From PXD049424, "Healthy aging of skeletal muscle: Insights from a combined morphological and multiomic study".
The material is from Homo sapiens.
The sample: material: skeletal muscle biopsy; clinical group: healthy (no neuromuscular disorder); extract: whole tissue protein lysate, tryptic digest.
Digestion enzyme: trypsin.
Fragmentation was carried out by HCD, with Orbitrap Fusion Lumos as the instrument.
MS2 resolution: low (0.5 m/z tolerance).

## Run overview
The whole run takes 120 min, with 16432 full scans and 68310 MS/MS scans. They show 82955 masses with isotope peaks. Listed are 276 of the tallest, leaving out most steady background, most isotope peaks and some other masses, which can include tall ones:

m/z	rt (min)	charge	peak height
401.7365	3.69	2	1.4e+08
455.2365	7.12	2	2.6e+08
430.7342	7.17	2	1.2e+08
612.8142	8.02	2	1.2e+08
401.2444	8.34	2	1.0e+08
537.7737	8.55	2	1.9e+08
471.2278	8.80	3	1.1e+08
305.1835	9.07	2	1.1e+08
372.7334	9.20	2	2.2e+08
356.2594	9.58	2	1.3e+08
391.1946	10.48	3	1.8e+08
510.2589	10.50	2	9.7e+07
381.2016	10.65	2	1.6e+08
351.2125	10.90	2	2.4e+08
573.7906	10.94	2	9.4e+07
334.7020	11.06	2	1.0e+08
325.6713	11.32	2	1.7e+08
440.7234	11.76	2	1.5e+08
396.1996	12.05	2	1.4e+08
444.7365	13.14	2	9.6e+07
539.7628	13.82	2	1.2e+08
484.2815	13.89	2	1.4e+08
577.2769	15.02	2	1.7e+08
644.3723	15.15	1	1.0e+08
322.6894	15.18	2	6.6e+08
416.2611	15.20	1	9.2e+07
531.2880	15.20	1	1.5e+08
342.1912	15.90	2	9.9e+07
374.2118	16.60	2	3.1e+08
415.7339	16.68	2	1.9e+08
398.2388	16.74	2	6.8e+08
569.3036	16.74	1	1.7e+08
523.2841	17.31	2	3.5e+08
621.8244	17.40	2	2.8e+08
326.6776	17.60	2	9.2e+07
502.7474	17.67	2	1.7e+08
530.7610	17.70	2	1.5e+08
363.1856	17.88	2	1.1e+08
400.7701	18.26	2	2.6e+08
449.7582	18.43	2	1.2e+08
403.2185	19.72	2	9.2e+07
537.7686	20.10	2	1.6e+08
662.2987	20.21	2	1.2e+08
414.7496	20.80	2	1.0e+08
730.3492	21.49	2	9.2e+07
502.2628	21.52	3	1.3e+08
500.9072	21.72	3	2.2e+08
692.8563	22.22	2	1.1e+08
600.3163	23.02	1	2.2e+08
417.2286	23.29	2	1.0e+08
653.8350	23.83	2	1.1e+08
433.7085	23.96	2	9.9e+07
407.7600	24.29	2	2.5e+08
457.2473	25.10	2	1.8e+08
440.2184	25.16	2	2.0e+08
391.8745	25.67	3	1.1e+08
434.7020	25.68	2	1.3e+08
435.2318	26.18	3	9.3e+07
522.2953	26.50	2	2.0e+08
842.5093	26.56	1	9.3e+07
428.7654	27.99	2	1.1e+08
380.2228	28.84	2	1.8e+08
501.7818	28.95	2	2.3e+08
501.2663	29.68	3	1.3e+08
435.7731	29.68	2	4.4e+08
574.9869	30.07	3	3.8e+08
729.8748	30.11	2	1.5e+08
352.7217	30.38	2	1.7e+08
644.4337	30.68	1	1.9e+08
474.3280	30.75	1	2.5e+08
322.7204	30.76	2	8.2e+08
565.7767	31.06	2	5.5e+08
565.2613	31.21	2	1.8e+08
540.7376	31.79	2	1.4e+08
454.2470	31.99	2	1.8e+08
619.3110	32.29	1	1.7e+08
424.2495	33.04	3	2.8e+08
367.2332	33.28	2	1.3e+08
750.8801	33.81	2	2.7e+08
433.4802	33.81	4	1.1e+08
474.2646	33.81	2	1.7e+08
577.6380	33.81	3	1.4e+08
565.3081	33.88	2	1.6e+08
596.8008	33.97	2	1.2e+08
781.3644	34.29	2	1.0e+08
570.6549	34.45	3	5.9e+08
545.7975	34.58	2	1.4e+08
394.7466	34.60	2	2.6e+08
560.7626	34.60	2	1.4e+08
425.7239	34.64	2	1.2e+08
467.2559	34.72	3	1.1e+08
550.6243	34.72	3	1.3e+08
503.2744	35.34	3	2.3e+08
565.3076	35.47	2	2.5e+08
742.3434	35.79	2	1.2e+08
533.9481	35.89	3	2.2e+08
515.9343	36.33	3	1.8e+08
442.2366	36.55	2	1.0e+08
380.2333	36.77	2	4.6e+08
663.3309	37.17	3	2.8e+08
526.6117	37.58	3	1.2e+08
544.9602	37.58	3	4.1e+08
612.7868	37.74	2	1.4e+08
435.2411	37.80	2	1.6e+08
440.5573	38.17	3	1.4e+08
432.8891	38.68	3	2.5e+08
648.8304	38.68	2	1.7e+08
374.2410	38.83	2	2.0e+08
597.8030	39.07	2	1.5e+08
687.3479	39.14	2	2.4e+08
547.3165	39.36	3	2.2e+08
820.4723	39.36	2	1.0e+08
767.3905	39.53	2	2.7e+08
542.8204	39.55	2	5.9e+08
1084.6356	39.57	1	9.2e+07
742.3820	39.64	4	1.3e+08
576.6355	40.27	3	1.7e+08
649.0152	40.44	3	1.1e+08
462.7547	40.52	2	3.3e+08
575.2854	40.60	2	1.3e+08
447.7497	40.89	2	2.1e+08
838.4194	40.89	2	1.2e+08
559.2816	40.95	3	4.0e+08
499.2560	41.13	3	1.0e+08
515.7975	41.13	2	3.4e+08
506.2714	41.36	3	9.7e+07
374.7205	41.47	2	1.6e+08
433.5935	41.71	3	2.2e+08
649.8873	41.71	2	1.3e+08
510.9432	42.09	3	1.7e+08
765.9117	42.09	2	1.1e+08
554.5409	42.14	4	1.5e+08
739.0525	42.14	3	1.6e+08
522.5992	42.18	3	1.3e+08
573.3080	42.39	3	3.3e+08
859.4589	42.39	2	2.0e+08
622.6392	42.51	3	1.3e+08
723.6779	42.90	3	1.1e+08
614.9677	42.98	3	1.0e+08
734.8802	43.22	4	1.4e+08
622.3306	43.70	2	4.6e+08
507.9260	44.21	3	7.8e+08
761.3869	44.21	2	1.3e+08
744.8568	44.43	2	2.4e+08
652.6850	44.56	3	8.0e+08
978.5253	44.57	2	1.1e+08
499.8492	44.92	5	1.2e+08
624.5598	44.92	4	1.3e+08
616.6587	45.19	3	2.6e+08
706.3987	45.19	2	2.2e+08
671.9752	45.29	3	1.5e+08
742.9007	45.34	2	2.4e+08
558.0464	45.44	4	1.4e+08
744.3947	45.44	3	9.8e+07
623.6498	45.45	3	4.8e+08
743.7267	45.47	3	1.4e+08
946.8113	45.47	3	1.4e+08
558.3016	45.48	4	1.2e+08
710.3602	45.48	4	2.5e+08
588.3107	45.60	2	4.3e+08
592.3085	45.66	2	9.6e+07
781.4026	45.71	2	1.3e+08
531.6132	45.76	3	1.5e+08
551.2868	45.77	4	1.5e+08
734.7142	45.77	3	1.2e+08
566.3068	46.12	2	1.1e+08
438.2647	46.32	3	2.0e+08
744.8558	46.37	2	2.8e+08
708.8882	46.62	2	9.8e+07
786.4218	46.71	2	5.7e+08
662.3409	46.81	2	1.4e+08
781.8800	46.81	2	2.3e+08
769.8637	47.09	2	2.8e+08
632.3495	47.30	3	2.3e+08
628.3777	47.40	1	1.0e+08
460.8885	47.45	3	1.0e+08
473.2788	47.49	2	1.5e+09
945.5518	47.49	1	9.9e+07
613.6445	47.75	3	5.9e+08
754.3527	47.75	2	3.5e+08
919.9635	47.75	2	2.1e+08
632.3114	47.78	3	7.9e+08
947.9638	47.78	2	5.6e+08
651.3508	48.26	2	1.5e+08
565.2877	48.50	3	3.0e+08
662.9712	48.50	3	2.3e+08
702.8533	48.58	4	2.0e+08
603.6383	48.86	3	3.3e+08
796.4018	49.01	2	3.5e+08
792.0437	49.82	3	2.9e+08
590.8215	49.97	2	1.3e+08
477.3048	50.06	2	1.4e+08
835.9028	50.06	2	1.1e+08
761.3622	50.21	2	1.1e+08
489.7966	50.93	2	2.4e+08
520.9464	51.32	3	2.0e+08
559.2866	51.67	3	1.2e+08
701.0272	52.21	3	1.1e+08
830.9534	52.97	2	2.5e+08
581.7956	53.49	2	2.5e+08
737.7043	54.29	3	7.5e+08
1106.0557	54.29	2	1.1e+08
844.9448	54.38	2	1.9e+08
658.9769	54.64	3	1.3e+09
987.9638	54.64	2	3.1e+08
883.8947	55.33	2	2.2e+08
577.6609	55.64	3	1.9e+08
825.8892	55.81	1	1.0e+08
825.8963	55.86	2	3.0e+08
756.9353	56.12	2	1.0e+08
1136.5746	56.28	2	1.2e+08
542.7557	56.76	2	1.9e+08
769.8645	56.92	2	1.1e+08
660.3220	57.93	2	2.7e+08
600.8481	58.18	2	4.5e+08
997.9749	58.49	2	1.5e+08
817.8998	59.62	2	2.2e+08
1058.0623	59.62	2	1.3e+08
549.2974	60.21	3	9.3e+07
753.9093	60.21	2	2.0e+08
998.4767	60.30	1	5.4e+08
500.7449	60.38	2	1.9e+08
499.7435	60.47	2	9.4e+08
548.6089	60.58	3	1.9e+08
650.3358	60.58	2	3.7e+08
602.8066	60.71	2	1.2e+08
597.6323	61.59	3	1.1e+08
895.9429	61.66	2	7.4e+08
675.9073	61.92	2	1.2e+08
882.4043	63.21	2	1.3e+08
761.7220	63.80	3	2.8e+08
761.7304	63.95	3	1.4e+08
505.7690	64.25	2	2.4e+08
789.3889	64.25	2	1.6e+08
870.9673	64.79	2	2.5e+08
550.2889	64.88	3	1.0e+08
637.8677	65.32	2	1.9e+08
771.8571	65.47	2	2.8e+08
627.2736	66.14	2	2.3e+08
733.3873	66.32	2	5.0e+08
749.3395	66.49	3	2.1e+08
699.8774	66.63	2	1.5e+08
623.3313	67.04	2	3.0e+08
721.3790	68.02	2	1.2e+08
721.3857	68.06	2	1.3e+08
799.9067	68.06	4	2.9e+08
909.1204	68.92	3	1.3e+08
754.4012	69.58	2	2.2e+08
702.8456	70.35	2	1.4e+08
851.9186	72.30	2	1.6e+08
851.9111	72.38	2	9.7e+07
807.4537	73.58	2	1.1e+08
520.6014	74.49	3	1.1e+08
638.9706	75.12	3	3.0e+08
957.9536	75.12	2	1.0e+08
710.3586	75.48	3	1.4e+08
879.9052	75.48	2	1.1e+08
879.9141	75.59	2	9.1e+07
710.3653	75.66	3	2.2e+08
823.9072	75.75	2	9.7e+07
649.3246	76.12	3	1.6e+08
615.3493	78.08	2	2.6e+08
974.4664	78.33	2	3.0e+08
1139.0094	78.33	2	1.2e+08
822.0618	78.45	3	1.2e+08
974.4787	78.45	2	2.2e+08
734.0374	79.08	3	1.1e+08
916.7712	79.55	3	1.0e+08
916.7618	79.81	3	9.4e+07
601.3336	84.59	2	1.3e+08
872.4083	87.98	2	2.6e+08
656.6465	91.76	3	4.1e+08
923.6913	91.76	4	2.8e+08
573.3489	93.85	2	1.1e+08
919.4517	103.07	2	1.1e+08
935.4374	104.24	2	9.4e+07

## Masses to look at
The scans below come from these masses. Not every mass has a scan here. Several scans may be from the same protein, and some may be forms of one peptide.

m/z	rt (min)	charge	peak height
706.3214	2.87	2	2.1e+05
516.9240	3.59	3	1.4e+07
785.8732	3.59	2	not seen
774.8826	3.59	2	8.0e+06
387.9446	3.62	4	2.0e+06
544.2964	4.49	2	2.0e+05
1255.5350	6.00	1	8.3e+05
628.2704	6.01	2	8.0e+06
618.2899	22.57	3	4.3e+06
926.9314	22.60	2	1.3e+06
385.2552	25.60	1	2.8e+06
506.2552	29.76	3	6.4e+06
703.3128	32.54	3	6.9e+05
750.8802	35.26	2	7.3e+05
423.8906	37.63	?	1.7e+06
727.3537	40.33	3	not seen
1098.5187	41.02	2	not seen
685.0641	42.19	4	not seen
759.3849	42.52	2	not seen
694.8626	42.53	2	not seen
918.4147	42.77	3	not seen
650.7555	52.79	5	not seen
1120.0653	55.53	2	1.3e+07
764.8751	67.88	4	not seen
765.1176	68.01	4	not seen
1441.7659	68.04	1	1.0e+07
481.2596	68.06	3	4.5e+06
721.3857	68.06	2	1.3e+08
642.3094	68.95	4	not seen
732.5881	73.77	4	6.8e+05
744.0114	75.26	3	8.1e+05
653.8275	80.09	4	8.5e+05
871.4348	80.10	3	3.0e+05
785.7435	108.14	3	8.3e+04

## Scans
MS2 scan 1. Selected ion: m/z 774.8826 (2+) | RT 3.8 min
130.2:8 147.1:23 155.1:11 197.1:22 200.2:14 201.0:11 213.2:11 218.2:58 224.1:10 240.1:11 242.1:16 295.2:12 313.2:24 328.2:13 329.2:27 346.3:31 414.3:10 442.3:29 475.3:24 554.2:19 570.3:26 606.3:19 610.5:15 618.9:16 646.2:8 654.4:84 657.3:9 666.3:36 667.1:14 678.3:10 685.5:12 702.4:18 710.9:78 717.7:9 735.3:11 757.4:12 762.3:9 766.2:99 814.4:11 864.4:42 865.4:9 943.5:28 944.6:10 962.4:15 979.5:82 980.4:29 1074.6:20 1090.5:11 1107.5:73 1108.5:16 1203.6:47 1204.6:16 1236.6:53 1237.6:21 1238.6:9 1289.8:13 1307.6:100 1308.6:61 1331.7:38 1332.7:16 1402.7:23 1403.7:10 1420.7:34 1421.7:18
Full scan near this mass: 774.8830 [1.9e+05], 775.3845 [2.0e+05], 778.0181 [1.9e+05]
Fragment annotation: y(1) +K 147.1 | y(2) +A 218.2 | y(3) +Q 346.3 | y(4) +E 475.3 | y(5) +M 606.3 | y(6) +E 735.3 | y(7) +E 864.4 | y(8) +D 979.5 | y(9) +K 1107.5 | y(9)^2+ 554.2 | y(10) +E 1236.6 | y(10)^2+ 618.9 | y(11) +A 1307.6 | y(11)^2+ 654.4 | y(12) +L 1420.7 | y(12)^2+ 710.9 | b(2) +KL 242.1 | b(3) +A 313.2 | b(4) +E 442.3 | b(5) +K 570.3 | b(6) +D 685.5 | b(7) +E 814.4 | b(8) +E 943.5 | b(9) +M 1074.6 | b(10) +E 1203.6 | b(11) +Q 1331.7 | b(11)^2+ 666.3 | b(12) +A 1402.7 | y(1)-17 130.2 | y(2)-18 200.2 | y(3)-18 328.2 | y(3)-17 329.2 | y(8)-17 962.4 | y(9)-17 1090.5 | b(2)-18 224.1 | b(3)-18 295.2 | a(4) 414.3 | prec-18^2+ 766.2 | y(7) isotope 865.4 | b(8) isotope 944.6 | y(8) isotope 980.4 | y(9) isotope 1108.5 | b(10) isotope 1204.6 | y(10) isotope 1237.6 | y(11) isotope 1308.6 | b(11) isotope 1332.7 | y(12) isotope 1421.7
Possible peptides:
  KLAEKDEEMEQAK (near certain)
From: Myosin-7 (MYH7, P12883) (or a close relative)

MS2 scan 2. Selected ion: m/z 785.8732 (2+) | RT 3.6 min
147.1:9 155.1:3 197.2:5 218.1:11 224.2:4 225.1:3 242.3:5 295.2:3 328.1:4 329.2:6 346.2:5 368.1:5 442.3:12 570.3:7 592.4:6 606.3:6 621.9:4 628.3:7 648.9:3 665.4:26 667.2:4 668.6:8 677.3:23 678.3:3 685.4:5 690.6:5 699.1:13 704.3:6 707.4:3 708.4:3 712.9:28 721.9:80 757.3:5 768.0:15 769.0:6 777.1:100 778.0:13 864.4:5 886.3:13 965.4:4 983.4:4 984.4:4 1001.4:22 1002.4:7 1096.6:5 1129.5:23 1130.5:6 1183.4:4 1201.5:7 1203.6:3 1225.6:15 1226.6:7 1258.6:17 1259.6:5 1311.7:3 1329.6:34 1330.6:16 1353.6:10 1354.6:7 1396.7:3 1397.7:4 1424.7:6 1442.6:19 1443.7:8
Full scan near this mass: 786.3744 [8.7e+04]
Relative to scan 1, this peptide measures about 21.98 Da heavier. The peaks in common include scan 1's b(2), b(4), b(5), b(6), y(1), y(2), y(3) and y(5). Shifted by that mass, divided by the ion's charge: scan 1's b(8) to 965.4, b(9) to 1096.6, b(10) to 1225.6, b(11) to 1353.6, b(11)^2+ to 677.3.
Fragment annotation: y(1) +K 147.1 | y(2) +A 218.1 | y(3) +Q 346.2 | y(5) +ME 606.3 | y(6) +E[Cation:Na] 757.3 | y(7) +E 886.3 | y(8) +D 1001.4 | y(9) +K 1129.5 | y(10) +E 1258.6 | y(11) +A 1329.6 | y(11)^2+ 665.4 | y(12) +L 1442.6 | y(12)^2+ 721.9 | b(2) +KL 242.3 | b(4) +AE 442.3 | b(5) +K 570.3 | b(6) +D 685.4 | b(8) +EE[Cation:Na] 965.4 | b(9) +M 1096.6 | b(10) +E 1225.6 | b(11) +Q 1353.6 | b(11)^2+ 677.3 | y(3)-18 328.1 | y(3)-17 329.2 | y(8)-18 983.4 | y(11)-18 1311.7 | b(2)-18 224.2 | b(3)-18 295.2 | a(12) 1396.7 | b(12)^2+ or y(12)-18^2+ 712.9 | prec-18^2+ 777.1 | y(8) isotope 1002.4 | y(9) isotope 1130.5 | b(10) isotope 1226.6 | y(10) isotope 1259.6 | y(11) isotope 1330.6 | b(11) isotope 1354.6 | y(12) isotope 1443.7
Possible peptides:
  KLAEKDEEMEQAK with a sodium ion in place of a proton (+21.982 Da) (unlocalised) (very likely)
From: Myosin-7 (MYH7, P12883) (or a close relative)

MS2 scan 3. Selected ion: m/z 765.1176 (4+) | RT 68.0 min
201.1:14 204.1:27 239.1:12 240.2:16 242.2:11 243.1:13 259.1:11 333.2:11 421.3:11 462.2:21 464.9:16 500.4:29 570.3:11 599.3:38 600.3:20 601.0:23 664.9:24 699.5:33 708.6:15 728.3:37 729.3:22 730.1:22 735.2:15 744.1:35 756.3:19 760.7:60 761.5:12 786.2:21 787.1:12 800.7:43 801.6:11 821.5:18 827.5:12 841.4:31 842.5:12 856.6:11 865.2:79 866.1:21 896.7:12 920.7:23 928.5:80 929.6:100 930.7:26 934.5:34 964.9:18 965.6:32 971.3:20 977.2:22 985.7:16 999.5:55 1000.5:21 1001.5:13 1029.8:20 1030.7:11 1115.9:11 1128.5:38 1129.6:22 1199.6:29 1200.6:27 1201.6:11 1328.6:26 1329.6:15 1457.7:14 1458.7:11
Fragment annotation: y(2) +GK 204.1 | y(3) +E 333.2 | y(4) +E 462.2 | y(5) +H 599.3 | y(6) +E 728.3 | y(7) +L 841.4 | y(7)^2+ 421.3 | y(8) +S 928.5 | y(8)^2+ 464.9 | y(9) +A 999.5 | y(9)^2+ 500.4 | y(10) +E 1128.5 | y(11) +A 1199.6 | y(12) +E 1328.6 | y(12)^2+ 664.9 | y(13) +E 1457.7 | y(14)^2+ +L 786.2 | y(15)^2+ +A 821.5 | y(16)^2+ +S 865.2 | y(17)^2+ +Q[Deamidated] 929.6 | y(20)^2+ +MEL 1115.9 | y(25)^3+ 934.5 | b(5) 570.3 | b(6) +E 699.5 | b(7) +K 827.5 | b(10)^2+ +MEL 601.0 | b(14)^2+ 800.7 | b(17)^2+ +EEA 965.6 | b(2)-18 239.1 | b(2)-17 240.2 | b(15)-18^2+ or y(16)-17^2+ 856.6 | b(26)^3+ or y(26)-18^3+ 971.3 | y(18)-18^2+ or y(26)^3+ 977.2 | prec-18^4+ 760.7 | y(5) isotope 600.3 | y(7) isotope 842.5 | y(9) isotope 1000.5 | y(10) isotope 1129.6 | y(13) isotope 1458.7
Possible peptides:
  KQLEAEKMELQ[Deamidated]SALEEAEASLEHEEGK (likely)
  KQLEAEKMELQSALEEAEASLEHEEGK as its M+1 isotope (long shot)
The extra dalton could be deamidation or an isotope peak.
From: Myosin-7 (MYH7, P12883)

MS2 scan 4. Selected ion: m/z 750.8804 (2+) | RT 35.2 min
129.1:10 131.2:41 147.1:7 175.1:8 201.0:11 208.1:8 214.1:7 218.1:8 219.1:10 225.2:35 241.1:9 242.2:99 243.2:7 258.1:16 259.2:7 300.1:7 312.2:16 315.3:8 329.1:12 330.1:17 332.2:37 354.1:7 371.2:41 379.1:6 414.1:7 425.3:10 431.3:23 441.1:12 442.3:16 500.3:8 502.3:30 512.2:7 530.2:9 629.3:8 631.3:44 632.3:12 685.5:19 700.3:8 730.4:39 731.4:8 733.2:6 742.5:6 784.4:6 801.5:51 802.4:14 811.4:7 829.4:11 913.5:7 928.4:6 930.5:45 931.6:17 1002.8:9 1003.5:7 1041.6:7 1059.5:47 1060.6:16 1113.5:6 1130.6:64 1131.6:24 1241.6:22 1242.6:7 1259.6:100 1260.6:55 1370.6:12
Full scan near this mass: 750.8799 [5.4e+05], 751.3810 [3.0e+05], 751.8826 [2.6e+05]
Fragment annotation: y(1) +K 147.1 | y(2) +A 218.1 | y(3) +N 332.2 | y(4) +V 431.3 | y(5) +A 502.3 | y(6) +E 631.3 | y(7) +V 730.4 | y(8) +A 801.5 | y(9) +E 930.5 | y(10) +E 1059.5 | y(10)^2+ 530.2 | y(11) +A 1130.6 | y(12) +E 1259.6 | b(2) +LQ 242.2 | b(3) +E 371.2 | b(4) +A 442.3 | b(6) +EE 700.3 | y(1)-18 129.1 | y(2)-17 201.0 | y(3)-17 315.3 | y(8)-17 784.4 | y(9)-17 913.5 | y(10)-18 1041.6 | y(11)-17 1113.5 | y(12)-18 1241.6 | y(13)-17 1370.6 | y(13)-18^2+ 685.5 | b(2)-17 225.2 | b(3)-17 354.1 | b(4)-17 425.3 | a(2) 214.1 | y(6) isotope 632.3 | y(7) isotope 731.4 | y(8) isotope 802.4 | y(9) isotope 931.6 | y(10) isotope 1060.6 | y(11) isotope 1131.6 | y(12) isotope 1260.6
Possible peptides:
  LQEAEEAVEAVNAK (near certain)
From: Myosin-7 (MYH7, P12883)

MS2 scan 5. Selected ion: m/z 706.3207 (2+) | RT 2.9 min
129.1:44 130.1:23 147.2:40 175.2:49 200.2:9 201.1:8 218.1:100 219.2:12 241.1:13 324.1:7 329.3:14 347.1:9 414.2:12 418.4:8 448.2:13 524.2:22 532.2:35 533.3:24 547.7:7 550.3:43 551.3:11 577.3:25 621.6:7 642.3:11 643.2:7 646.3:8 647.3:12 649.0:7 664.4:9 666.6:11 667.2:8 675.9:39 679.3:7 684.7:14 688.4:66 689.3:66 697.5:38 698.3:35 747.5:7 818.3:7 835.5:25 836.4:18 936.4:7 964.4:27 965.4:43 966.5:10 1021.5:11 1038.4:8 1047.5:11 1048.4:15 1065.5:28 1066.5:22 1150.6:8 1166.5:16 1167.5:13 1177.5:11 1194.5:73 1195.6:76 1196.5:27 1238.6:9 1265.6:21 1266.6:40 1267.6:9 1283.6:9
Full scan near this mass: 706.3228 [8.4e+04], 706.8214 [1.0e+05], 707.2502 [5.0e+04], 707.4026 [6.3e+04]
Fragment annotation: y(1) +K 147.2 | y(2) +A 218.1 | y(3) +E 347.1 | y(4) +T 448.2 | b(3) +REQ 414.2 | b(7) 964.4 | b(8) +T 1065.5 | b(9) +E 1194.5 | b(10) +A 1265.6 | y(2)-18 200.2 | y(3)-18 329.3 | y(10)-17 1238.6 | b(8)-18 1047.5 | b(8)-17 1048.4 | b(9)-17 1177.5 | a(1) 129.1 | a(7) 936.4 | a(9) 1166.5 | b(4) or y(5) 577.3 | b(5)-17 or y(6)-17 689.3 | y(7) or b(6) 835.5 | prec-18^2+ 697.5 | prec-17^2+ 698.3 | b(8) isotope 1066.5
Possible peptides:
  REQYEEETEAK (near certain)
From: Myosin-7 (MYH7, P12883) (or a close relative)

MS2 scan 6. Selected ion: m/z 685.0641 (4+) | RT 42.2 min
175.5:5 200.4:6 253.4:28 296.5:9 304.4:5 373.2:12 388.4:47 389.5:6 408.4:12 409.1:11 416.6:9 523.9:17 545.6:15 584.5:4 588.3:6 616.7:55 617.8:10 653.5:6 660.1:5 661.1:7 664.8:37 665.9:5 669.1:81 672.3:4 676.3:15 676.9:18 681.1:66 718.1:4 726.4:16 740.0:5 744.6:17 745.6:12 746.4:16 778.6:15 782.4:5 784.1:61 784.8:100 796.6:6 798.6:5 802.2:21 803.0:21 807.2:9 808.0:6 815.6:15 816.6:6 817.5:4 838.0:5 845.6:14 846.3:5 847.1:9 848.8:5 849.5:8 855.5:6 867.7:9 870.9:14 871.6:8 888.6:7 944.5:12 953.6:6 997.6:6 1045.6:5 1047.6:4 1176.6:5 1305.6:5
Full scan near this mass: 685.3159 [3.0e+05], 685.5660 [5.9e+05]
Fragment annotation: y(1) +R 175.5 | y(3) +LQ 416.6 | y(4) +E 545.6 | y(5) +A 616.7 | y(6) +K 744.6 | y(6)^2+ 373.2 | y(7) +A 815.6 | y(7)^2+ 408.4 | b(2) +HD 253.4 | b(3) +C[+31.9898] 388.4 | b(10) 1305.6 | b(10)^2+ 653.5 | b(11)^2+ +E 718.1 | b(12)^2+ +E 782.4 | b(13)^2+ +E 847.1 | b(14)-18^2+ 888.6 | b(7)-18 or y(21)^3+ 867.7 | b(3) isotope 389.5 | y(5) isotope 617.8 | y(7) isotope 816.6
Possible peptides:
  HDC[+31.9898]DLLREQYEEETEAKAELQR (long shot)
From: Myosin-7 (MYH7, P12883) (or a close relative), if the peptide is right

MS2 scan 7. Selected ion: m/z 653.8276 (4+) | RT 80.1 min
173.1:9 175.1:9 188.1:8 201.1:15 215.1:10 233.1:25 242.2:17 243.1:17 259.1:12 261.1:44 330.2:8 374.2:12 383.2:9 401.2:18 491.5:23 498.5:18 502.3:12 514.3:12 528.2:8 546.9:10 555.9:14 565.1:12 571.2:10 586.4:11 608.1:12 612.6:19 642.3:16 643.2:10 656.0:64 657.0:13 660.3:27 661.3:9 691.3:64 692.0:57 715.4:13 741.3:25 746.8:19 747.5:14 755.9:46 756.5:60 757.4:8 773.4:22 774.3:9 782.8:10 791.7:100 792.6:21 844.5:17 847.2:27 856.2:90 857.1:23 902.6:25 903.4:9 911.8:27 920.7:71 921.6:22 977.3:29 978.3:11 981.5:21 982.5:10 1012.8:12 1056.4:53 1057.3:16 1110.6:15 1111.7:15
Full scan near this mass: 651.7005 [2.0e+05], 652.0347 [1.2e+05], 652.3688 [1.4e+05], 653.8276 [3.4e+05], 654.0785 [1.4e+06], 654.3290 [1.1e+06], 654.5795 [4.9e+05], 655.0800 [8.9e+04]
Fragment annotation: y(1) +R 175.1 | y(3) +IL 401.2 | y(3)^2+ 201.1 | y(5) +GK 586.4 | y(6) +E 715.4 | y(7) +E 844.5 | y(8) +H 981.5 | y(8)^2+ 491.5 | y(9) +E 1110.6 | y(9)^2+ 555.9 | y(10)^2+ +L 612.6 | y(11)^2+ +S 656.0 | y(12)^2+ +A 691.3 | y(13)^2+ +E 755.9 | y(14)^2+ +A 791.7 | y(15)^2+ +E 856.2 | y(16)^2+ +E 920.7 | y(17)^2+ +L 977.3 | y(18)^2+ +A 1012.8 | y(19)^2+ +S 1056.4 | b(2) +ME 261.1 | b(3) +L 374.2 | b(4) +Q 502.3 | b(6) +SA 660.3 | b(7) +L 773.4 | b(8) +E 902.6 | b(6)-18 642.3 | a(2) 233.1 | b(5)-18 or y(15)^3+ 571.2 | b(6) isotope 661.3 | b(7) isotope 774.3 | b(8) isotope 903.4 | y(8) isotope 982.5
Possible peptides:
  MELQSALEEAEASLEHEEGKILR (near certain)
From: Myosin-7 (MYH7, P12883)

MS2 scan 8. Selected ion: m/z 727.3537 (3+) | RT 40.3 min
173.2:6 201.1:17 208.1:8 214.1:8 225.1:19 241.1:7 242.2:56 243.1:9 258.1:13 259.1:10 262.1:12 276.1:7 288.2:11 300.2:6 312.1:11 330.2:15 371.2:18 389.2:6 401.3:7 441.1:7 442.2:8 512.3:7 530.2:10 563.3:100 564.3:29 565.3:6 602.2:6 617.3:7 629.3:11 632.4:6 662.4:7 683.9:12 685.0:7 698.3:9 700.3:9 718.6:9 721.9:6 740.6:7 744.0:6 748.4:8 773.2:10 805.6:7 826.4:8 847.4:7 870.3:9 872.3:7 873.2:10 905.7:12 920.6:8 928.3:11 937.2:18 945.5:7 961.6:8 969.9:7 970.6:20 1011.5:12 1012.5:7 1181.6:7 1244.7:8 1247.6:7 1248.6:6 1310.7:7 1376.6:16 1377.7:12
Fragment annotation: y(2) +EK 276.1 | y(3) +L 389.2 | y(5) +SS 563.3 | y(6) +C[+31.9898] 698.3 | y(7) +K 826.4 | y(9) +NA 1011.5 | y(11) +AV 1181.6 | y(12) +E 1310.7 | y(15)^2+ +EAV 805.6 | y(17)^2+ +AE 905.7 | y(18)^2+ +E 969.9 | b(2) +LQ 242.2 | b(4) +EA 442.2 | b(6) +EE 700.3 | y(2)-18 258.1 | b(2)-17 225.1 | a(2) 214.1 | b(8) or y(16)^2+ 870.3 | y(5) isotope 564.3 | y(9) isotope 1012.5
Possible peptides:
  LQEAEEAVEAVNAKC[+31.9898]SSLEK (toss-up)
From: Myosin-7 (MYH7, P12883), if the peptide is right

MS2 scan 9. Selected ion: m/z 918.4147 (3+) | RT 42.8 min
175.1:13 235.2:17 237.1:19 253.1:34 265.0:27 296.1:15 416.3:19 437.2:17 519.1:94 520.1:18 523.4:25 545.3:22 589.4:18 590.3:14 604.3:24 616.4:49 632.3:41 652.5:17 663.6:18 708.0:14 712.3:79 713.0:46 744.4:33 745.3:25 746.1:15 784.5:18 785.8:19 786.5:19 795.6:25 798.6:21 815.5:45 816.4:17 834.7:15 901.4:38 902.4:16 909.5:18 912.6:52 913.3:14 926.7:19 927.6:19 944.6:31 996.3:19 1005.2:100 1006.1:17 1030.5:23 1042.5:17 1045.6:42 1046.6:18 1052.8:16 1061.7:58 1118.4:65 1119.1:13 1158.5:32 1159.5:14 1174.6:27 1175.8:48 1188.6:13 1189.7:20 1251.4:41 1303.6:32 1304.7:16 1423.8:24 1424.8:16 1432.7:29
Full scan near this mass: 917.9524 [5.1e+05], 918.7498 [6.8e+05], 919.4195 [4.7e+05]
Fragment annotation: y(1) +R 175.1 | y(3) +LQ 416.3 | y(4) +E 545.3 | y(5) +A 616.4 | y(6) +K 744.4 | y(7) +A 815.5 | y(8) +E 944.6 | y(9) +T 1045.6 | y(9)^2+ 523.4 | y(10) +E 1174.6 | y(11) +E 1303.6 | y(11)^2+ 652.5 | y(12) +E 1432.7 | y(13)^2+ +Y 798.6 | y(16)^2+ +REQ 1005.2 | y(17)^2+ +L 1061.7 | y(18)^2+ +L 1118.4 | y(19)^2+ +D 1175.8 | y(19)^3+ 784.5 | y(20)^2+ +C[+47.9847] 1251.4 | y(20)^3+ 834.7 | b(2) +HD 253.1 | b(4) +C[+47.9847]D 519.1 | b(5) +L 632.3 | b(7) +LR 901.4 | b(8) +E 1030.5 | b(9) +Q 1158.5 | b(2)-18 235.2 | a(5) or b(14)^3+ 604.3 | prec-18^3+ 912.6 | b(4) isotope 520.1 | y(7) isotope 816.4 | b(7) isotope 902.4 | y(9) isotope 1046.6 | b(9) isotope 1159.5 | y(11) isotope 1304.7
Possible peptides:
  HDC[+47.9847]DLLREQYEEETEAKAELQR (toss-up)
From: Myosin-7 (MYH7, P12883) (or a close relative), if the peptide is right

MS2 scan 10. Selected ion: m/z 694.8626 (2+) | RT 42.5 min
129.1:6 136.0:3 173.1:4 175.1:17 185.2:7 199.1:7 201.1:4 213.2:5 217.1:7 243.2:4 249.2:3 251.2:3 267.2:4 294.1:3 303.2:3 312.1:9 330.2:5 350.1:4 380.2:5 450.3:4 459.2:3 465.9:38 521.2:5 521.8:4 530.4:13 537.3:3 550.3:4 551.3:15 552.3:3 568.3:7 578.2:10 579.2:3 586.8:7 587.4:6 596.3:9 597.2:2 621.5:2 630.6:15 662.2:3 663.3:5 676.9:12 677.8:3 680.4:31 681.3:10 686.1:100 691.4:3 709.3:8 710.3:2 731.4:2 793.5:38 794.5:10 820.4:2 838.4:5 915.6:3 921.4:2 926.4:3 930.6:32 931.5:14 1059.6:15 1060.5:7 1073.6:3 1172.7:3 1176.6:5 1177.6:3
Fragment annotation: y(1) +R 175.1 | y(2) +K 303.2 | y(3) +F 450.3 | y(4) +T 551.3 | y(5) +E 680.4 | y(6) +L 793.5 | y(7) +H 930.6 | y(7)^2+ 465.9 | y(8) +E 1059.6 | y(8)^2+ 530.4 | y(9) +L 1172.7 | y(10)^2+ +S 630.6 | b(2) +ES 217.1 | b(3) +L 330.2 | b(4) +E 459.2 | b(5) +H 596.3 | b(6) +L 709.3 | b(7) +E 838.4 | y(5)-17 663.3 | b(2)-18 199.1 | b(3)-18 312.1 | b(5)-18 578.2 | b(6)-18 691.4 | b(7)-18 820.4 | b(8)-18 921.4 | a(5) 568.3 | prec-18^2+ 686.1 | y(4) isotope 552.3 | b(5)-18 isotope 579.2 | b(5) isotope 597.2 | y(5) isotope 681.3 | b(6) isotope 710.3 | y(6) isotope 794.5 | y(7) isotope 931.5 | y(8) isotope 1060.5
Possible peptides:
  ESLEHLETFKR (near certain)
From: Myosin-7 (MYH7, P12883) (or a close relative)

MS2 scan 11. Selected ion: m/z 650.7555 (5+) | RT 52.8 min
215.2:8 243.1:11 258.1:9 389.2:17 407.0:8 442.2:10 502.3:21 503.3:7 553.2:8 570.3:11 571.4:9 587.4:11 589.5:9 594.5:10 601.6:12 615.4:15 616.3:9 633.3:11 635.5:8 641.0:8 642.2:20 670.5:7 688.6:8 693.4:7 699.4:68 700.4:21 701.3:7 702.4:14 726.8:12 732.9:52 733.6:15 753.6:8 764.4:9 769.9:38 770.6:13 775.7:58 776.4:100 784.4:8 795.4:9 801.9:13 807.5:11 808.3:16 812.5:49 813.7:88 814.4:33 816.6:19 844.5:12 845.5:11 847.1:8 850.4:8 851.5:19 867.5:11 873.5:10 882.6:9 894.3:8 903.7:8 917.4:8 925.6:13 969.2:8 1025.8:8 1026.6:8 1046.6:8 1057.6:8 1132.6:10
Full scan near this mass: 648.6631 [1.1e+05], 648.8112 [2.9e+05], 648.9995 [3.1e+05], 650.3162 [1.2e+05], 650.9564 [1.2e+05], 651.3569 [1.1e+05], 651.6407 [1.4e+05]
Fragment annotation: y(3) +NQK 389.2 | y(4) +I 502.3 | y(5) +L 615.4 | y(6) +S 702.4 | y(8) +NT 917.4 | y(10) +SQ 1132.6 | y(11)^2+ +H 635.5 | y(19)^3+ 732.9 | y(20)^3+ +E 775.7 | y(22)^3+ +LI 851.5 | y(23)^3+ +E 894.3 | b(4) 442.2 | b(5) +Q 570.3 | b(6) +E 699.4 | b(7)^2+ +L 407.0 | b(8) +I 925.6 | b(13)^2+ 764.4 | b(7)-17 795.4 | a(7) 784.4 | a(9) 1026.6 | b(7) or y(14)^2+ 812.5 | y(21)^3+ or b(14)^2+ 813.7 | y(4) isotope 503.3 | b(6) isotope 700.4
Possible peptides:
  KLAEQELIETSERVQLLHSQNTSLINQK (near certain)
From: Myosin-7 (MYH7, P12883) (or a close relative)

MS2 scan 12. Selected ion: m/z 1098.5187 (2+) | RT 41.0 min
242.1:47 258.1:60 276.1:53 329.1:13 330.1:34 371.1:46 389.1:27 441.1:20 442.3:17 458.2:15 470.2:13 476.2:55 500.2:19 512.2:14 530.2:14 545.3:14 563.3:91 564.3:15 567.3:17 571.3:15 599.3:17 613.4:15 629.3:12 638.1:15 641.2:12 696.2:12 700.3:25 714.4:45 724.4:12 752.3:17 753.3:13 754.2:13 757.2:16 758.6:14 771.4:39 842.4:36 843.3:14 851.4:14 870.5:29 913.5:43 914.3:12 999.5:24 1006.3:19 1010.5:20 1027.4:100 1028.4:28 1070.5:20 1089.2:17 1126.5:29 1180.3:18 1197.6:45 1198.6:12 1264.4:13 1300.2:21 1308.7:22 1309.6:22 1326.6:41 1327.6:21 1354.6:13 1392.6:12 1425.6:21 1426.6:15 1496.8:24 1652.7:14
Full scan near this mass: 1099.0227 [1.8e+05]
Fragment annotation: y(2) +EK 276.1 | y(3) +L 389.1 | y(4) +S 476.2 | y(5) +S 563.3 | y(6) +C[+47.9847] 714.4 | y(7) +K 842.4 | y(8) +A 913.5 | y(9) +N 1027.4 | y(10) +V 1126.5 | y(11) +A 1197.6 | y(11)^2+ 599.3 | y(12) +E 1326.6 | y(13) +V 1425.6 | y(14) +A 1496.8 | b(2) +LQ 242.1 | b(3) +E 371.1 | b(4) +A 442.3 | b(5) +E 571.3 | b(6) +E 700.3 | b(7) +A 771.4 | b(8) +V 870.5 | b(9) +E 999.5 | b(10) +A 1070.5 | b(13) +VNA 1354.6 | y(2)-18 258.1 | y(4)-18 458.2 | y(5)-18 545.3 | y(6)-18 696.2 | y(9)-17 1010.5 | b(7)-17 754.2 | y(5) isotope 564.3 | y(7) isotope 843.3 | y(8) isotope 914.3 | y(9) isotope 1028.4 | y(11) isotope 1198.6 | y(12) isotope 1327.6 | y(13) isotope 1426.6
Possible peptides:
  LQEAEEAVEAVNAKC[+47.9847]SSLEK (toss-up)
From: Myosin-7 (MYH7, P12883), if the peptide is right

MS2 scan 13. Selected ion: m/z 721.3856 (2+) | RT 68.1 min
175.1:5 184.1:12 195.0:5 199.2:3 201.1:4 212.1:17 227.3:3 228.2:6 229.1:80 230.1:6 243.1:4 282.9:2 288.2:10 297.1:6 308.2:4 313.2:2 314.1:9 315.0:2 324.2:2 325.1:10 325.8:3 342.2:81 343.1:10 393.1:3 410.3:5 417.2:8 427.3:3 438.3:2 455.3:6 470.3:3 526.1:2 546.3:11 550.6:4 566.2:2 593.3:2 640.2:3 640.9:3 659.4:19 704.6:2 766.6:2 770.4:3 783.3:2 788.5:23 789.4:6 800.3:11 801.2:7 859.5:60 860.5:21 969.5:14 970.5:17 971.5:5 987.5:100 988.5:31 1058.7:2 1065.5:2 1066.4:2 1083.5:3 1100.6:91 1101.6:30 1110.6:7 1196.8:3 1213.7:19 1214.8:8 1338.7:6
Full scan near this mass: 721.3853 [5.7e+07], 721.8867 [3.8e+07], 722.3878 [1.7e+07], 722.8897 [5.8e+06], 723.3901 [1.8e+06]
Fragment annotation: y(1) +R 175.1 | y(2) +L 288.2 | y(3) +E 417.2 | y(4) +E 546.3 | y(5) +L 659.4 | y(6) +E 788.5 | y(7) +A 859.5 | y(8) +Q 987.5 | y(9) +L 1100.6 | y(10) +L 1213.7 | b(2) +NN 229.1 | b(3) +L 342.2 | b(4) +L 455.3 | y(6)-18 770.4 | y(8)-18 969.5 | y(8)-17 970.5 | y(9)-17 1083.5 | b(2)-17 212.1 | b(3)-18 324.2 | b(3)-17 325.1 | b(4)-17 438.3 | a(2) 201.1 | a(3) 314.1 | a(4) 427.3 | y(6) isotope 789.4 | y(7) isotope 860.5 | y(8)-17 isotope 971.5 | y(8) isotope 988.5 | y(9) isotope 1101.6 | y(10) isotope 1214.8
Possible peptides:
  NNLLQAELEELR (near certain)
From: Myosin-7 (MYH7, P12883) (or a close relative)

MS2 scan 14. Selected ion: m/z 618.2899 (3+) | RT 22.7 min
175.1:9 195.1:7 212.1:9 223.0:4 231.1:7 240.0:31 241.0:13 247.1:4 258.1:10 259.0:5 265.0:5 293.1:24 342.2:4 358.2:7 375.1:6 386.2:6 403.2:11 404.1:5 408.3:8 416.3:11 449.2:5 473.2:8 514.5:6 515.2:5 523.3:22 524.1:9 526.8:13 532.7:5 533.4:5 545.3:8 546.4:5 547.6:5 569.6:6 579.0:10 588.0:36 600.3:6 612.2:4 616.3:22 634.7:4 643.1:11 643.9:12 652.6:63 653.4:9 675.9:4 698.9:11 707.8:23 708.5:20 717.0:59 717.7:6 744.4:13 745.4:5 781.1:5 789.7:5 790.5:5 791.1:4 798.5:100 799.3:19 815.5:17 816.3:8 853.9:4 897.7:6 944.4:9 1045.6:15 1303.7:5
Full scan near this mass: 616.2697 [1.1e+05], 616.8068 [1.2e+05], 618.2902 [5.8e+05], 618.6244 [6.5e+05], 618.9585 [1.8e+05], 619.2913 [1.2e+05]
Fragment annotation: y(1) +R 175.1 | y(3) +LQ 416.3 | y(4) +E 545.3 | y(5) +A 616.3 | y(6) +K 744.4 | y(7) +A 815.5 | y(7)^2+ 408.3 | y(8) +E 944.4 | y(9) +T 1045.6 | y(9)^2+ 523.3 | y(10)^2+ +E 588.0 | y(11) +E 1303.7 | y(11)^2+ 652.6 | y(12)^2+ +E 717.0 | y(13)^2+ +Y 798.5 | b(2) +EQ 258.1 | y(10)-18^2+ 579.0 | y(12)-18^2+ 707.8 | b(2)-18 240.0 | b(3)-18 403.2 | y(6) isotope 745.4 | y(7) isotope 816.3
Possible peptides:
  EQYEEETEAKAELQR (near certain)
From: Myosin-7 (MYH7, P12883) (or a close relative)

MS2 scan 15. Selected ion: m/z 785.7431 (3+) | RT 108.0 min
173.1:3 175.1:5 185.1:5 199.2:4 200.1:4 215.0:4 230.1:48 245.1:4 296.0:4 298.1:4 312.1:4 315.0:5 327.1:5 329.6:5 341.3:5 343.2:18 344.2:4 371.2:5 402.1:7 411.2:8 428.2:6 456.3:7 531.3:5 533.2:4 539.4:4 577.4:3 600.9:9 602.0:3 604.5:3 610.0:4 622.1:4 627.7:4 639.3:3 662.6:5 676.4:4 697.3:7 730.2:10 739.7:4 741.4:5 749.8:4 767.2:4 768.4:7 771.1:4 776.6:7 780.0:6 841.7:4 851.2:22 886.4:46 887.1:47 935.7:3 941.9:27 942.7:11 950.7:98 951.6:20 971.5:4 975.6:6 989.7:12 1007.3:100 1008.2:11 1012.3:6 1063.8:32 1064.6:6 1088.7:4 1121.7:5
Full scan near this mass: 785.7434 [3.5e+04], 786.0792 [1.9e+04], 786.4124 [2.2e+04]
Fragment annotation: y(1) +R 175.1 | y(4) +QTE 533.2 | y(10)^2+ 600.9 | y(12)^2+ +EE 730.2 | y(14)^2+ +EL 851.2 | y(15)^2+ +A 886.4 | y(16)^2+ +Q 950.7 | y(17)^2+ +L 1007.3 | y(18)^2+ +L 1063.8 | b(2) +NN[Deamidated] 230.1 | b(3) +L 343.2 | b(4) +L 456.3 | y(16)-18^2+ or y(16)-17^2+ 941.9
Possible peptides:
  NN[Deamidated]LLQAELEELRAVVEQTER (toss-up)
  N[Deamidated]NLLQAELEELRAVVEQTER (long shot)
The peaks do not settle the modification site.
From: Myosin-7 (MYH7, P12883) (or a close relative)

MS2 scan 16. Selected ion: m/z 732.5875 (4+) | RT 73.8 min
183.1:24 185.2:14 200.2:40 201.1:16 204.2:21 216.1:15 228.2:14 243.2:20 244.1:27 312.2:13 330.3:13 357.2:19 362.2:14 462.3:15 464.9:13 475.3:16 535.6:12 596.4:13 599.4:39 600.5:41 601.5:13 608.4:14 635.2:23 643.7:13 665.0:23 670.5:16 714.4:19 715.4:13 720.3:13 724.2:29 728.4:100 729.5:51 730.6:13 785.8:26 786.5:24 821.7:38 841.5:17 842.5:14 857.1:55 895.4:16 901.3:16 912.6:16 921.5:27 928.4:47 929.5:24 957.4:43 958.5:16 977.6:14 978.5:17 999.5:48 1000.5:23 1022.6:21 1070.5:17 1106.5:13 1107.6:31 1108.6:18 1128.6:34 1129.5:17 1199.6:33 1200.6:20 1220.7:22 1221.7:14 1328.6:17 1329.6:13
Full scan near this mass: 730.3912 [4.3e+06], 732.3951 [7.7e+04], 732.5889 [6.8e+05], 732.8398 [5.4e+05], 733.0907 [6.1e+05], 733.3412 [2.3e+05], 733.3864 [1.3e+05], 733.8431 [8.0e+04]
Fragment annotation: y(2) +GK 204.2 | y(4) +EE 462.3 | y(5) +H 599.4 | y(7) +LE 841.5 | y(8) +S 928.4 | y(8)^2+ 464.9 | y(9) +A 999.5 | y(10) +E 1128.6 | y(12) +EA 1328.6 | y(12)^2+ 665.0 | y(14)^2+ +LE 785.8 | y(15)^2+ +A 821.7 | b(8)-18 957.4 | b(9)-18 1070.5 | b(10)^2+ or y(11)^2+ 600.5 | y(11) or b(10) 1199.6 | y(8) isotope 929.5 | y(10) isotope 1129.5 | y(12) isotope 1329.6
Possible peptides:
  QLEAEKM[Oxidation]ELQ[Ammonia-loss]SALEEAEASLEHEEGK (long shot)
From: Myosin-7 (MYH7, P12883), if the peptide is right

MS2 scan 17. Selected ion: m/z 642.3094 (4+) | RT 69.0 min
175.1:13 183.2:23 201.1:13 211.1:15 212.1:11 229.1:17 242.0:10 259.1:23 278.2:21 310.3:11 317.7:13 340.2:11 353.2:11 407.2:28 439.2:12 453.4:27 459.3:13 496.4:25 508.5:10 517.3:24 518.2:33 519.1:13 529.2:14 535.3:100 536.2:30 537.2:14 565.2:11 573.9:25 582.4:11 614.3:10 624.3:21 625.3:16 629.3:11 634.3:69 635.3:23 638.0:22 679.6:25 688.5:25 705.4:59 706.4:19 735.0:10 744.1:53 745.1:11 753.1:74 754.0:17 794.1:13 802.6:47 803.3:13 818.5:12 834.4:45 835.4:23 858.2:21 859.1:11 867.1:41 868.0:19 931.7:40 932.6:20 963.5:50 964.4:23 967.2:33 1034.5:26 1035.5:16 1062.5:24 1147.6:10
Fragment annotation: y(1) +R 175.1 | y(2) +C 278.2 | y(3) +E 407.2 | y(4) +Q 535.3 | y(5) +V 634.3 | y(5)^2+ 317.7 | y(7) +EA 834.4 | y(8) +E 963.5 | y(9) +V 1062.5 | b(7) 818.5 | b(8)^2+ +S 453.4 | b(10)^2+ +QL 573.9 | b(12)^2+ +QT 688.5 | b(13)^2+ +E 753.1 | b(14)^2+ +V 802.6 | b(15)^2+ +E 867.1 | b(17)^2+ +EA 967.2 | b(13)-18^2+ 744.1 | b(15)-18^2+ 858.2 | b(6)^2+ or y(6)^2+ 353.2 | b(9)^2+ or y(4)-18 517.3 | y(6) or b(6) 705.4 | y(16)^2+ or b(16)^2+ 931.7 | y(4) isotope 536.2 | y(5) isotope 635.3 | y(7) isotope 835.4 | y(8) isotope 964.4
Possible peptides:
  KKM[+15.9949]DADLSQLQTEVEEAVQECR (very likely)
From: Myosin-7 (MYH7, P12883)

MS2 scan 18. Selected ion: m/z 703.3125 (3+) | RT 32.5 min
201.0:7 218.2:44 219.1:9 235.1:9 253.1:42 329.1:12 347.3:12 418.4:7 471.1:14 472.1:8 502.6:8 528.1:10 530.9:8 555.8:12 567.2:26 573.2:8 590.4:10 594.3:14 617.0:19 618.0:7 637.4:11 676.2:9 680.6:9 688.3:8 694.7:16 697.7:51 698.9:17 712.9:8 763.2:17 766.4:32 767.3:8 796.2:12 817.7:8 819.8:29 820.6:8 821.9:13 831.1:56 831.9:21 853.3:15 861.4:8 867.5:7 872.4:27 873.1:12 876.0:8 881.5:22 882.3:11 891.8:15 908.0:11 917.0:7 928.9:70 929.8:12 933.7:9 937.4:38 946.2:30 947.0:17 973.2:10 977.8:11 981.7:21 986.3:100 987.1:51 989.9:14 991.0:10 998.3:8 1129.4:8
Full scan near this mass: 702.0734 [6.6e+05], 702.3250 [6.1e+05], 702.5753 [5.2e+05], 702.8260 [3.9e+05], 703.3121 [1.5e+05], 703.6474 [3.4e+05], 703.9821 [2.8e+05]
Fragment annotation: y(2) +AK 218.2 | y(3) +E 347.3 | y(8) 998.3 | y(12)^2+ 763.2 | y(13)^2+ +L 819.8 | y(15)^2+ +CD 928.9 | y(16)^2+ +D 986.3 | b(2) +HD 253.1 | b(4) +CD 471.1 | b(7) +LLR 853.3 | b(9)^2+ +EQ 555.8 | b(10)^2+ +Y 637.4 | b(12)^2+ +EE 766.4 | b(13)^2+ +E 831.1 | b(14)^2+ +T 881.5 | b(15)^2+ +E 946.2 | b(16)^2+ +A 981.7 | y(2)-17 201.0 | y(6)-18 688.3 | b(2)-18 235.1 | b(13)-18^2+ 821.9 | b(14)-18^2+ 872.4 | prec-18^3+ 697.7
Possible peptides:
  HDCDLLREQYEEETEAK (very likely)
From: Myosin-7 (MYH7, P12883) (or a close relative)

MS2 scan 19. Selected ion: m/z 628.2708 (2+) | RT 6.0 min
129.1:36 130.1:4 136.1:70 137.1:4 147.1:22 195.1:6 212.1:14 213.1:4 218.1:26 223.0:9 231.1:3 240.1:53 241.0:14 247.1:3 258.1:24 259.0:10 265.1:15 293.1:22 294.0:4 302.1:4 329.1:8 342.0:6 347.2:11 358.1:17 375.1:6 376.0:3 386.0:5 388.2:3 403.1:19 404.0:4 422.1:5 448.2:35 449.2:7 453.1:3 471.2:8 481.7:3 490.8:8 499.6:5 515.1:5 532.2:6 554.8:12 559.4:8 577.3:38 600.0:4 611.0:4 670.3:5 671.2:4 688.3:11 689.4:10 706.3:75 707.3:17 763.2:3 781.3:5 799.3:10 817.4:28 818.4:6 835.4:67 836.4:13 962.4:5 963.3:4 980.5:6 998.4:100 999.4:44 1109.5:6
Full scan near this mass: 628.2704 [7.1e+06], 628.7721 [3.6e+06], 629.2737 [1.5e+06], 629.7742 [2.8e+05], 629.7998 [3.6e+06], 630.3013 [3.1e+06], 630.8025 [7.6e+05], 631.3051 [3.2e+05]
Against scan 5, this peptide measures about 156.10 Da lighter. Shared peaks include scan 5's y(1), y(2), y(3) and y(4). Shifted by that mass: that scan's b(3) to 258.1 (b(2) here).
Fragment annotation: y(1) +K 147.1 | y(2) +A 218.1 | y(3) +E 347.2 | y(4) +T 448.2 | y(5) +E 577.3 | y(6) +E 706.3 | y(7) +E 835.4 | y(8) +Y 998.4 | b(2) +EQ 258.1 | y(1)-18 129.1 | y(3)-18 329.1 | y(5)-18 559.4 | y(6)-18 688.3 | y(7)-18 817.4 | y(8)-18 980.5 | y(8)-18^2+ 490.8 | y(9)-18^2+ 554.8 | b(2)-18 240.1 | b(3)-18 403.1 | b(4)-18 532.2 | Imm-Y 136.1 | b(3)-18 isotope 404.0 | y(4) isotope 449.2 | y(6) isotope 707.3 | y(7) isotope 836.4 | y(8) isotope 999.4
Possible peptides:
  EQYEEETEAK (near certain)
From: Myosin-7 (MYH7, P12883) (or a close relative)

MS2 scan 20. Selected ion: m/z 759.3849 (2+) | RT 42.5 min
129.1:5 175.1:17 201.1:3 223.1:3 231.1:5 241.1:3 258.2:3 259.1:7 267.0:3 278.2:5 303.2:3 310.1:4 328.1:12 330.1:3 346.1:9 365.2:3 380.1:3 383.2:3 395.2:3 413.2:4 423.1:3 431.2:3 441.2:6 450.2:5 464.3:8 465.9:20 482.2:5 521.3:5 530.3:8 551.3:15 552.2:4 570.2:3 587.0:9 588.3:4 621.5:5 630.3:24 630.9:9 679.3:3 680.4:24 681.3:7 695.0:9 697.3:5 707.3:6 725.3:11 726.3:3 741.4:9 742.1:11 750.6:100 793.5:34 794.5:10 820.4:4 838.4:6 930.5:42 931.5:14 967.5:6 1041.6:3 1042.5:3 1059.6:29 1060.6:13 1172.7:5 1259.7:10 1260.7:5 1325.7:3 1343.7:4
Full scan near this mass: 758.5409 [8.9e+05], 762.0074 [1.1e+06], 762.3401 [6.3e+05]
Compared with scan 10, this peptide measures about 129.04 Da heavier. Shared peaks include scan 10's y(5), y(6), y(7), y(7)^2+, y(8), y(8)^2+, y(9) and y(10)^2+. Moved by the same mass: scan 10's b(2) to 346.1 (b(3) here), b(4) to 588.3 (b(5) here), b(5) to 725.3 (b(6) here), b(6) to 838.4 (b(7) here), b(7) to 967.5 (b(8) here).
Fragment annotation: y(1) +R 175.1 | y(2) +K 303.2 | y(3) +F 450.2 | y(4) +T 551.3 | y(5) +E 680.4 | y(6) +L 793.5 | y(7) +H 930.5 | y(7)^2+ 465.9 | y(8) +E 1059.6 | y(8)^2+ 530.3 | y(9) +L 1172.7 | y(9)^2+ 587.0 | y(10) +S 1259.7 | y(10)^2+ 630.3 | y(11)^2+ +E 695.0 | b(2) +EE 259.1 | b(3) +S 346.1 | b(5) +LE 588.3 | b(6) +H 725.3 | b(7) +L 838.4 | b(8) +E 967.5 | b(11) +TFK 1343.7 | y(8)-18 1041.6 | b(2)-18 241.1 | b(3)-18 328.1 | b(4)-18 441.2 | b(5)-18 570.2 | b(6)-18 707.3 | b(7)-18 820.4 | b(11)-18 1325.7 | a(2) 231.1 | a(4) 431.2 | a(6) 697.3 | prec-18^2+ 750.6 | y(4) isotope 552.2 | y(5) isotope 681.3 | b(6) isotope 726.3 | y(6) isotope 794.5 | y(7) isotope 931.5 | y(8) isotope 1060.6 | y(10) isotope 1260.7
Possible peptides:
  EESLEHLETFKR (near certain)
From: Myosin-7 (MYH7, P12883) (or a close relative)

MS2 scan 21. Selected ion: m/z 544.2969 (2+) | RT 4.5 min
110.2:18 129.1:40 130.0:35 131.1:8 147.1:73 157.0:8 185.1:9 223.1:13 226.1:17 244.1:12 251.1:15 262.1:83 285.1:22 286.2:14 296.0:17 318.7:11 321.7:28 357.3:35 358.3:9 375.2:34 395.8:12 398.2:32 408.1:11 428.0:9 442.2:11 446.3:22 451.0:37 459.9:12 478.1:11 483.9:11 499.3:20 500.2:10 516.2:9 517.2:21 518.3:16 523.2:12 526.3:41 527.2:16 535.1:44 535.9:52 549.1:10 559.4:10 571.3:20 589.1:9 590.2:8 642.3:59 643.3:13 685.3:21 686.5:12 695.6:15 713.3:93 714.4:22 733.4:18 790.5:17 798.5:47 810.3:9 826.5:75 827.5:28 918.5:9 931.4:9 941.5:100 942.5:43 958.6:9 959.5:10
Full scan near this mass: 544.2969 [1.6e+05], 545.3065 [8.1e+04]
Fragment annotation: y(1) +K 147.1 | y(2) +D 262.1 | y(3) +L 375.2 | y(4) +A 446.3 | y(5) +A 517.2 | y(10) 931.4 | b(6) 571.3 | b(7) +A 642.3 | b(8) +A 713.3 | b(8)^2+ 357.3 | b(9) +L 826.5 | b(10) +D 941.5 | y(5)-18 499.3 | b(2)-18 226.1 | a(1) or y(1)-18 129.1 | b(2) or y(2)-18 244.1 | prec-18^2+ 535.1 | b(7) isotope 643.3 | b(8) isotope 714.4 | b(9) isotope 827.5 | b(10) isotope 942.5
Possible peptides:
  RSNAAAAALDK (near certain)
From: Myosin-7 (MYH7, P12883) (or a close relative)

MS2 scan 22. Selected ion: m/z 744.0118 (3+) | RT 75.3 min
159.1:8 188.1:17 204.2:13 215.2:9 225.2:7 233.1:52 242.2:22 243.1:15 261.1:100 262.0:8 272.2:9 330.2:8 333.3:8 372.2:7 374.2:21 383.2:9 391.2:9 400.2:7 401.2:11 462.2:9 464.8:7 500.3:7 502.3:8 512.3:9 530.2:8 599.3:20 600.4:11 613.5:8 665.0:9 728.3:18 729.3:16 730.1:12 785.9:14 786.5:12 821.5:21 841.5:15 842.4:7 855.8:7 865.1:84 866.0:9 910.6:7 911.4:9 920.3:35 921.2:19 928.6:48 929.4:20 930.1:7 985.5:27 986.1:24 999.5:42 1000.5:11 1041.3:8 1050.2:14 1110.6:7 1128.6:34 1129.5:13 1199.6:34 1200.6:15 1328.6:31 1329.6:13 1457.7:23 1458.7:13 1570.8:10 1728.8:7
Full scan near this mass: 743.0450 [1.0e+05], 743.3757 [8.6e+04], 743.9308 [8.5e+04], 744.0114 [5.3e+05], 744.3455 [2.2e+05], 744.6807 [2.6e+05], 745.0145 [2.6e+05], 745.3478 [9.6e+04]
Relative to scan 7, this peptide measures about 382.27 Da lighter. The peaks in common include scan 7's b(2), b(3) and b(4). Moved by the same mass: scan 7's y(5) to 204.2 (y(2) here), y(6) to 333.3 (y(3) here), y(7) to 462.2 (y(4) here), y(8) to 599.3 (y(5) here), y(9) to 728.3 (y(6) here).
Fragment annotation: y(2) +GK 204.2 | y(3) +E 333.3 | y(4) +E 462.2 | y(5) +H 599.3 | y(6) +E 728.3 | y(7) +L 841.5 | y(8) +S 928.6 | y(8)^2+ 464.8 | y(9) +A 999.5 | y(9)^2+ 500.3 | y(10) +E 1128.6 | y(11) +A 1199.6 | y(12) +E 1328.6 | y(12)^2+ 665.0 | y(13) +E 1457.7 | y(14) +L 1570.8 | y(14)^2+ 785.9 | y(15)^2+ +A 821.5 | y(16) +S 1728.8 | y(16)^2+ 865.1 | y(18)^2+ +LQ 985.5 | y(19)^2+ +E 1050.2 | b(2) +ME 261.1 | b(3) +L 374.2 | b(4) +Q 502.3 | y(8)-18 910.6 | y(8)-17 911.4 | y(10)-18 1110.6 | y(16)-18^2+ 855.8 | y(19)-18^2+ 1041.3 | a(2) 233.1 | y(7) isotope 842.4 | y(8) isotope 929.4 | y(9) isotope 1000.5 | y(10) isotope 1129.5 | y(11) isotope 1200.6 | y(12) isotope 1329.6 | y(13) isotope 1458.7
Possible peptides:
  MELQSALEEAEASLEHEEGK (near certain)
From: Myosin-7 (MYH7, P12883)

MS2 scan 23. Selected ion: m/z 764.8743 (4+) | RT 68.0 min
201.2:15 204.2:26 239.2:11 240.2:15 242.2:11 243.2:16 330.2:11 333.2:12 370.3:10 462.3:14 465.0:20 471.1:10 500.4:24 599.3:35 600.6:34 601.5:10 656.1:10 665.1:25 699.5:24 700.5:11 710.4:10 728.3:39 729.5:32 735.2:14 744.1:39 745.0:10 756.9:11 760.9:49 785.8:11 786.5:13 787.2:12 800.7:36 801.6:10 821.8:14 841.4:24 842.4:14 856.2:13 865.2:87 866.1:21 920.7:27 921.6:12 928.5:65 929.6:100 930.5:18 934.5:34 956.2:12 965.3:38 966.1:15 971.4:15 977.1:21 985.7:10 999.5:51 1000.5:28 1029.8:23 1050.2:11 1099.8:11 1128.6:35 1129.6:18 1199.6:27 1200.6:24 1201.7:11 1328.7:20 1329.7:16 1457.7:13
Against scan 22, this peptide measures about 826.45 Da heavier. Recurring here: that scan's y(10), y(11), y(12), y(13), y(14)^2+, y(15)^2+, y(18)^2+ and y(19)^2+.
Fragment annotation: y(2) +GK 204.2 | y(3) +E 333.2 | y(4) +E 462.3 | y(5) +H 599.3 | y(6) +E 728.3 | y(7) +L 841.4 | y(8) +S 928.5 | y(8)^2+ 465.0 | y(9) +A 999.5 | y(9)^2+ 500.4 | y(10) +E 1128.6 | y(11) +A 1199.6 | y(12) +E 1328.7 | y(13) +E 1457.7 | y(14)^2+ +L 785.8 | y(15)^2+ +A 821.8 | y(18)^2+ +LQS 985.7 | y(19)^2+ +E 1050.2 | y(25)^3+ 934.5 | b(3) +KQL 370.3 | b(6) +EAE 699.5 | b(13)^2+ 744.1 | b(14)^2+ +L 800.7 | b(16)^2+ +EE 929.6 | b(17)^2+ +A 965.3 | b(18)^2+ +E 1029.8 | b(2)-18 239.2 | b(2)-17 240.2 | b(17)-18^2+ 956.2 | b(20)-18^2+ 1099.8 | y(11)^2+ or b(10)^2+ 600.6 | b(11)^2+ or y(12)^2+ 665.1 | y(6)-18 or b(19)^3+ 710.4 | b(15)-18^2+ or y(16)-18^2+ 856.2 | b(15)^2+ or y(16)^2+ 865.2 | b(16)-18^2+ or y(17)-17^2+ 920.7 | b(6) isotope 700.5 | y(7) isotope 842.4 | y(9) isotope 1000.5 | y(10) isotope 1129.6 | y(12) isotope 1329.7
Possible peptides:
  KQLEAEKMELQSALEEAEASLEHEEGK (near certain)
From: Myosin-7 (MYH7, P12883)

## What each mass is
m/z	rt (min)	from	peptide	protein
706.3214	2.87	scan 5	REQYEEETEAK	MYH7 (or a close relative)
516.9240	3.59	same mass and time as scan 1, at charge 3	KLAEKDEEMEQAK	MYH7 (or a close relative)
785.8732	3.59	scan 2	KLAEKDEEMEQAK and a sodium ion in place of a proton (+21.982 Da), position not fixed by the fragments	MYH7 (or a close relative)
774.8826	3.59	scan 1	KLAEKDEEMEQAK	MYH7 (or a close relative)
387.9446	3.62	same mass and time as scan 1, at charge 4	KLAEKDEEMEQAK	MYH7 (or a close relative)
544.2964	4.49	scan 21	RSNAAAAALDK	MYH7 (or a close relative)
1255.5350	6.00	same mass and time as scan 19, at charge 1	EQYEEETEAK	MYH7 (or a close relative)
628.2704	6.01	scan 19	EQYEEETEAK	MYH7 (or a close relative)
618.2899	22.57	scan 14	EQYEEETEAKAELQR	MYH7 (or a close relative)
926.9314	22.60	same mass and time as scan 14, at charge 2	EQYEEETEAKAELQR	MYH7 (or a close relative)
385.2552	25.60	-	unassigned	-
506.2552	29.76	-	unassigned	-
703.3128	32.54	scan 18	HDCDLLREQYEEETEAK	MYH7 (or a close relative)
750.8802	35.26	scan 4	LQEAEEAVEAVNAK	MYH7
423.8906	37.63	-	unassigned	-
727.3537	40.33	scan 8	LQEAEEAVEAVNAKC[+31.9898]SSLEK (only a guess)	MYH7, if the peptide is right
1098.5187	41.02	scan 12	LQEAEEAVEAVNAKC[+47.9847]SSLEK (only a guess)	MYH7, if the peptide is right
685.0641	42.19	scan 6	HDC[+31.9898]DLLREQYEEETEAKAELQR (only a guess)	MYH7 (or a close relative), if the peptide is right
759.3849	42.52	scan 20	EESLEHLETFKR	MYH7 (or a close relative)
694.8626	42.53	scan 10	ESLEHLETFKR	MYH7 (or a close relative)
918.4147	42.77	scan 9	HDC[+47.9847]DLLREQYEEETEAKAELQR (only a guess)	MYH7 (or a close relative), if the peptide is right
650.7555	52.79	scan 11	KLAEQELIETSERVQLLHSQNTSLINQK	MYH7 (or a close relative)
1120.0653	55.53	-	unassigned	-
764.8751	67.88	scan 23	KQLEAEKMELQSALEEAEASLEHEEGK	MYH7
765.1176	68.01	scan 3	KQLEAEKMELQ[Deamidated]SALEEAEASLEHEEGK (uncertain)	MYH7
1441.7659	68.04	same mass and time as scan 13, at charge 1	NNLLQAELEELR	MYH7 (or a close relative)
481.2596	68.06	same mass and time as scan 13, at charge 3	NNLLQAELEELR	MYH7 (or a close relative)
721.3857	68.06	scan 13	NNLLQAELEELR	MYH7 (or a close relative)
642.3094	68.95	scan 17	KKM[+15.9949]DADLSQLQTEVEEAVQECR	MYH7
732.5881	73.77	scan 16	QLEAEKM[Oxidation]ELQ[Ammonia-loss]SALEEAEASLEHEEGK (only a guess)	MYH7, if the peptide is right
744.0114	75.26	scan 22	MELQSALEEAEASLEHEEGK	MYH7
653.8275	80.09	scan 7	MELQSALEEAEASLEHEEGKILR	MYH7
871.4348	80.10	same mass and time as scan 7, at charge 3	MELQSALEEAEASLEHEEGKILR	MYH7
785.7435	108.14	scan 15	NN[Deamidated]LLQAELEELRAVVEQTER (site uncertain)	MYH7 (or a close relative)

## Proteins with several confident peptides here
- Scans 1, 2, 3, 4, 5, 7, 10, 11, 13, 14, 15, 17, 18, 19, 20, 21, 22 and 23: 16 peptides of Myosin-7 (MYH7, P12883). These scans cover residues 1338-1359, 1397-1410, 1434-1444, 1489-1500, 1531-1560, 1575-1587, 1678-1697 and 1700-1749 of its 1935 residues. 11 of the peptides could also come from a close relative. Scans 6, 8, 9, 12 and 16 may belong here too.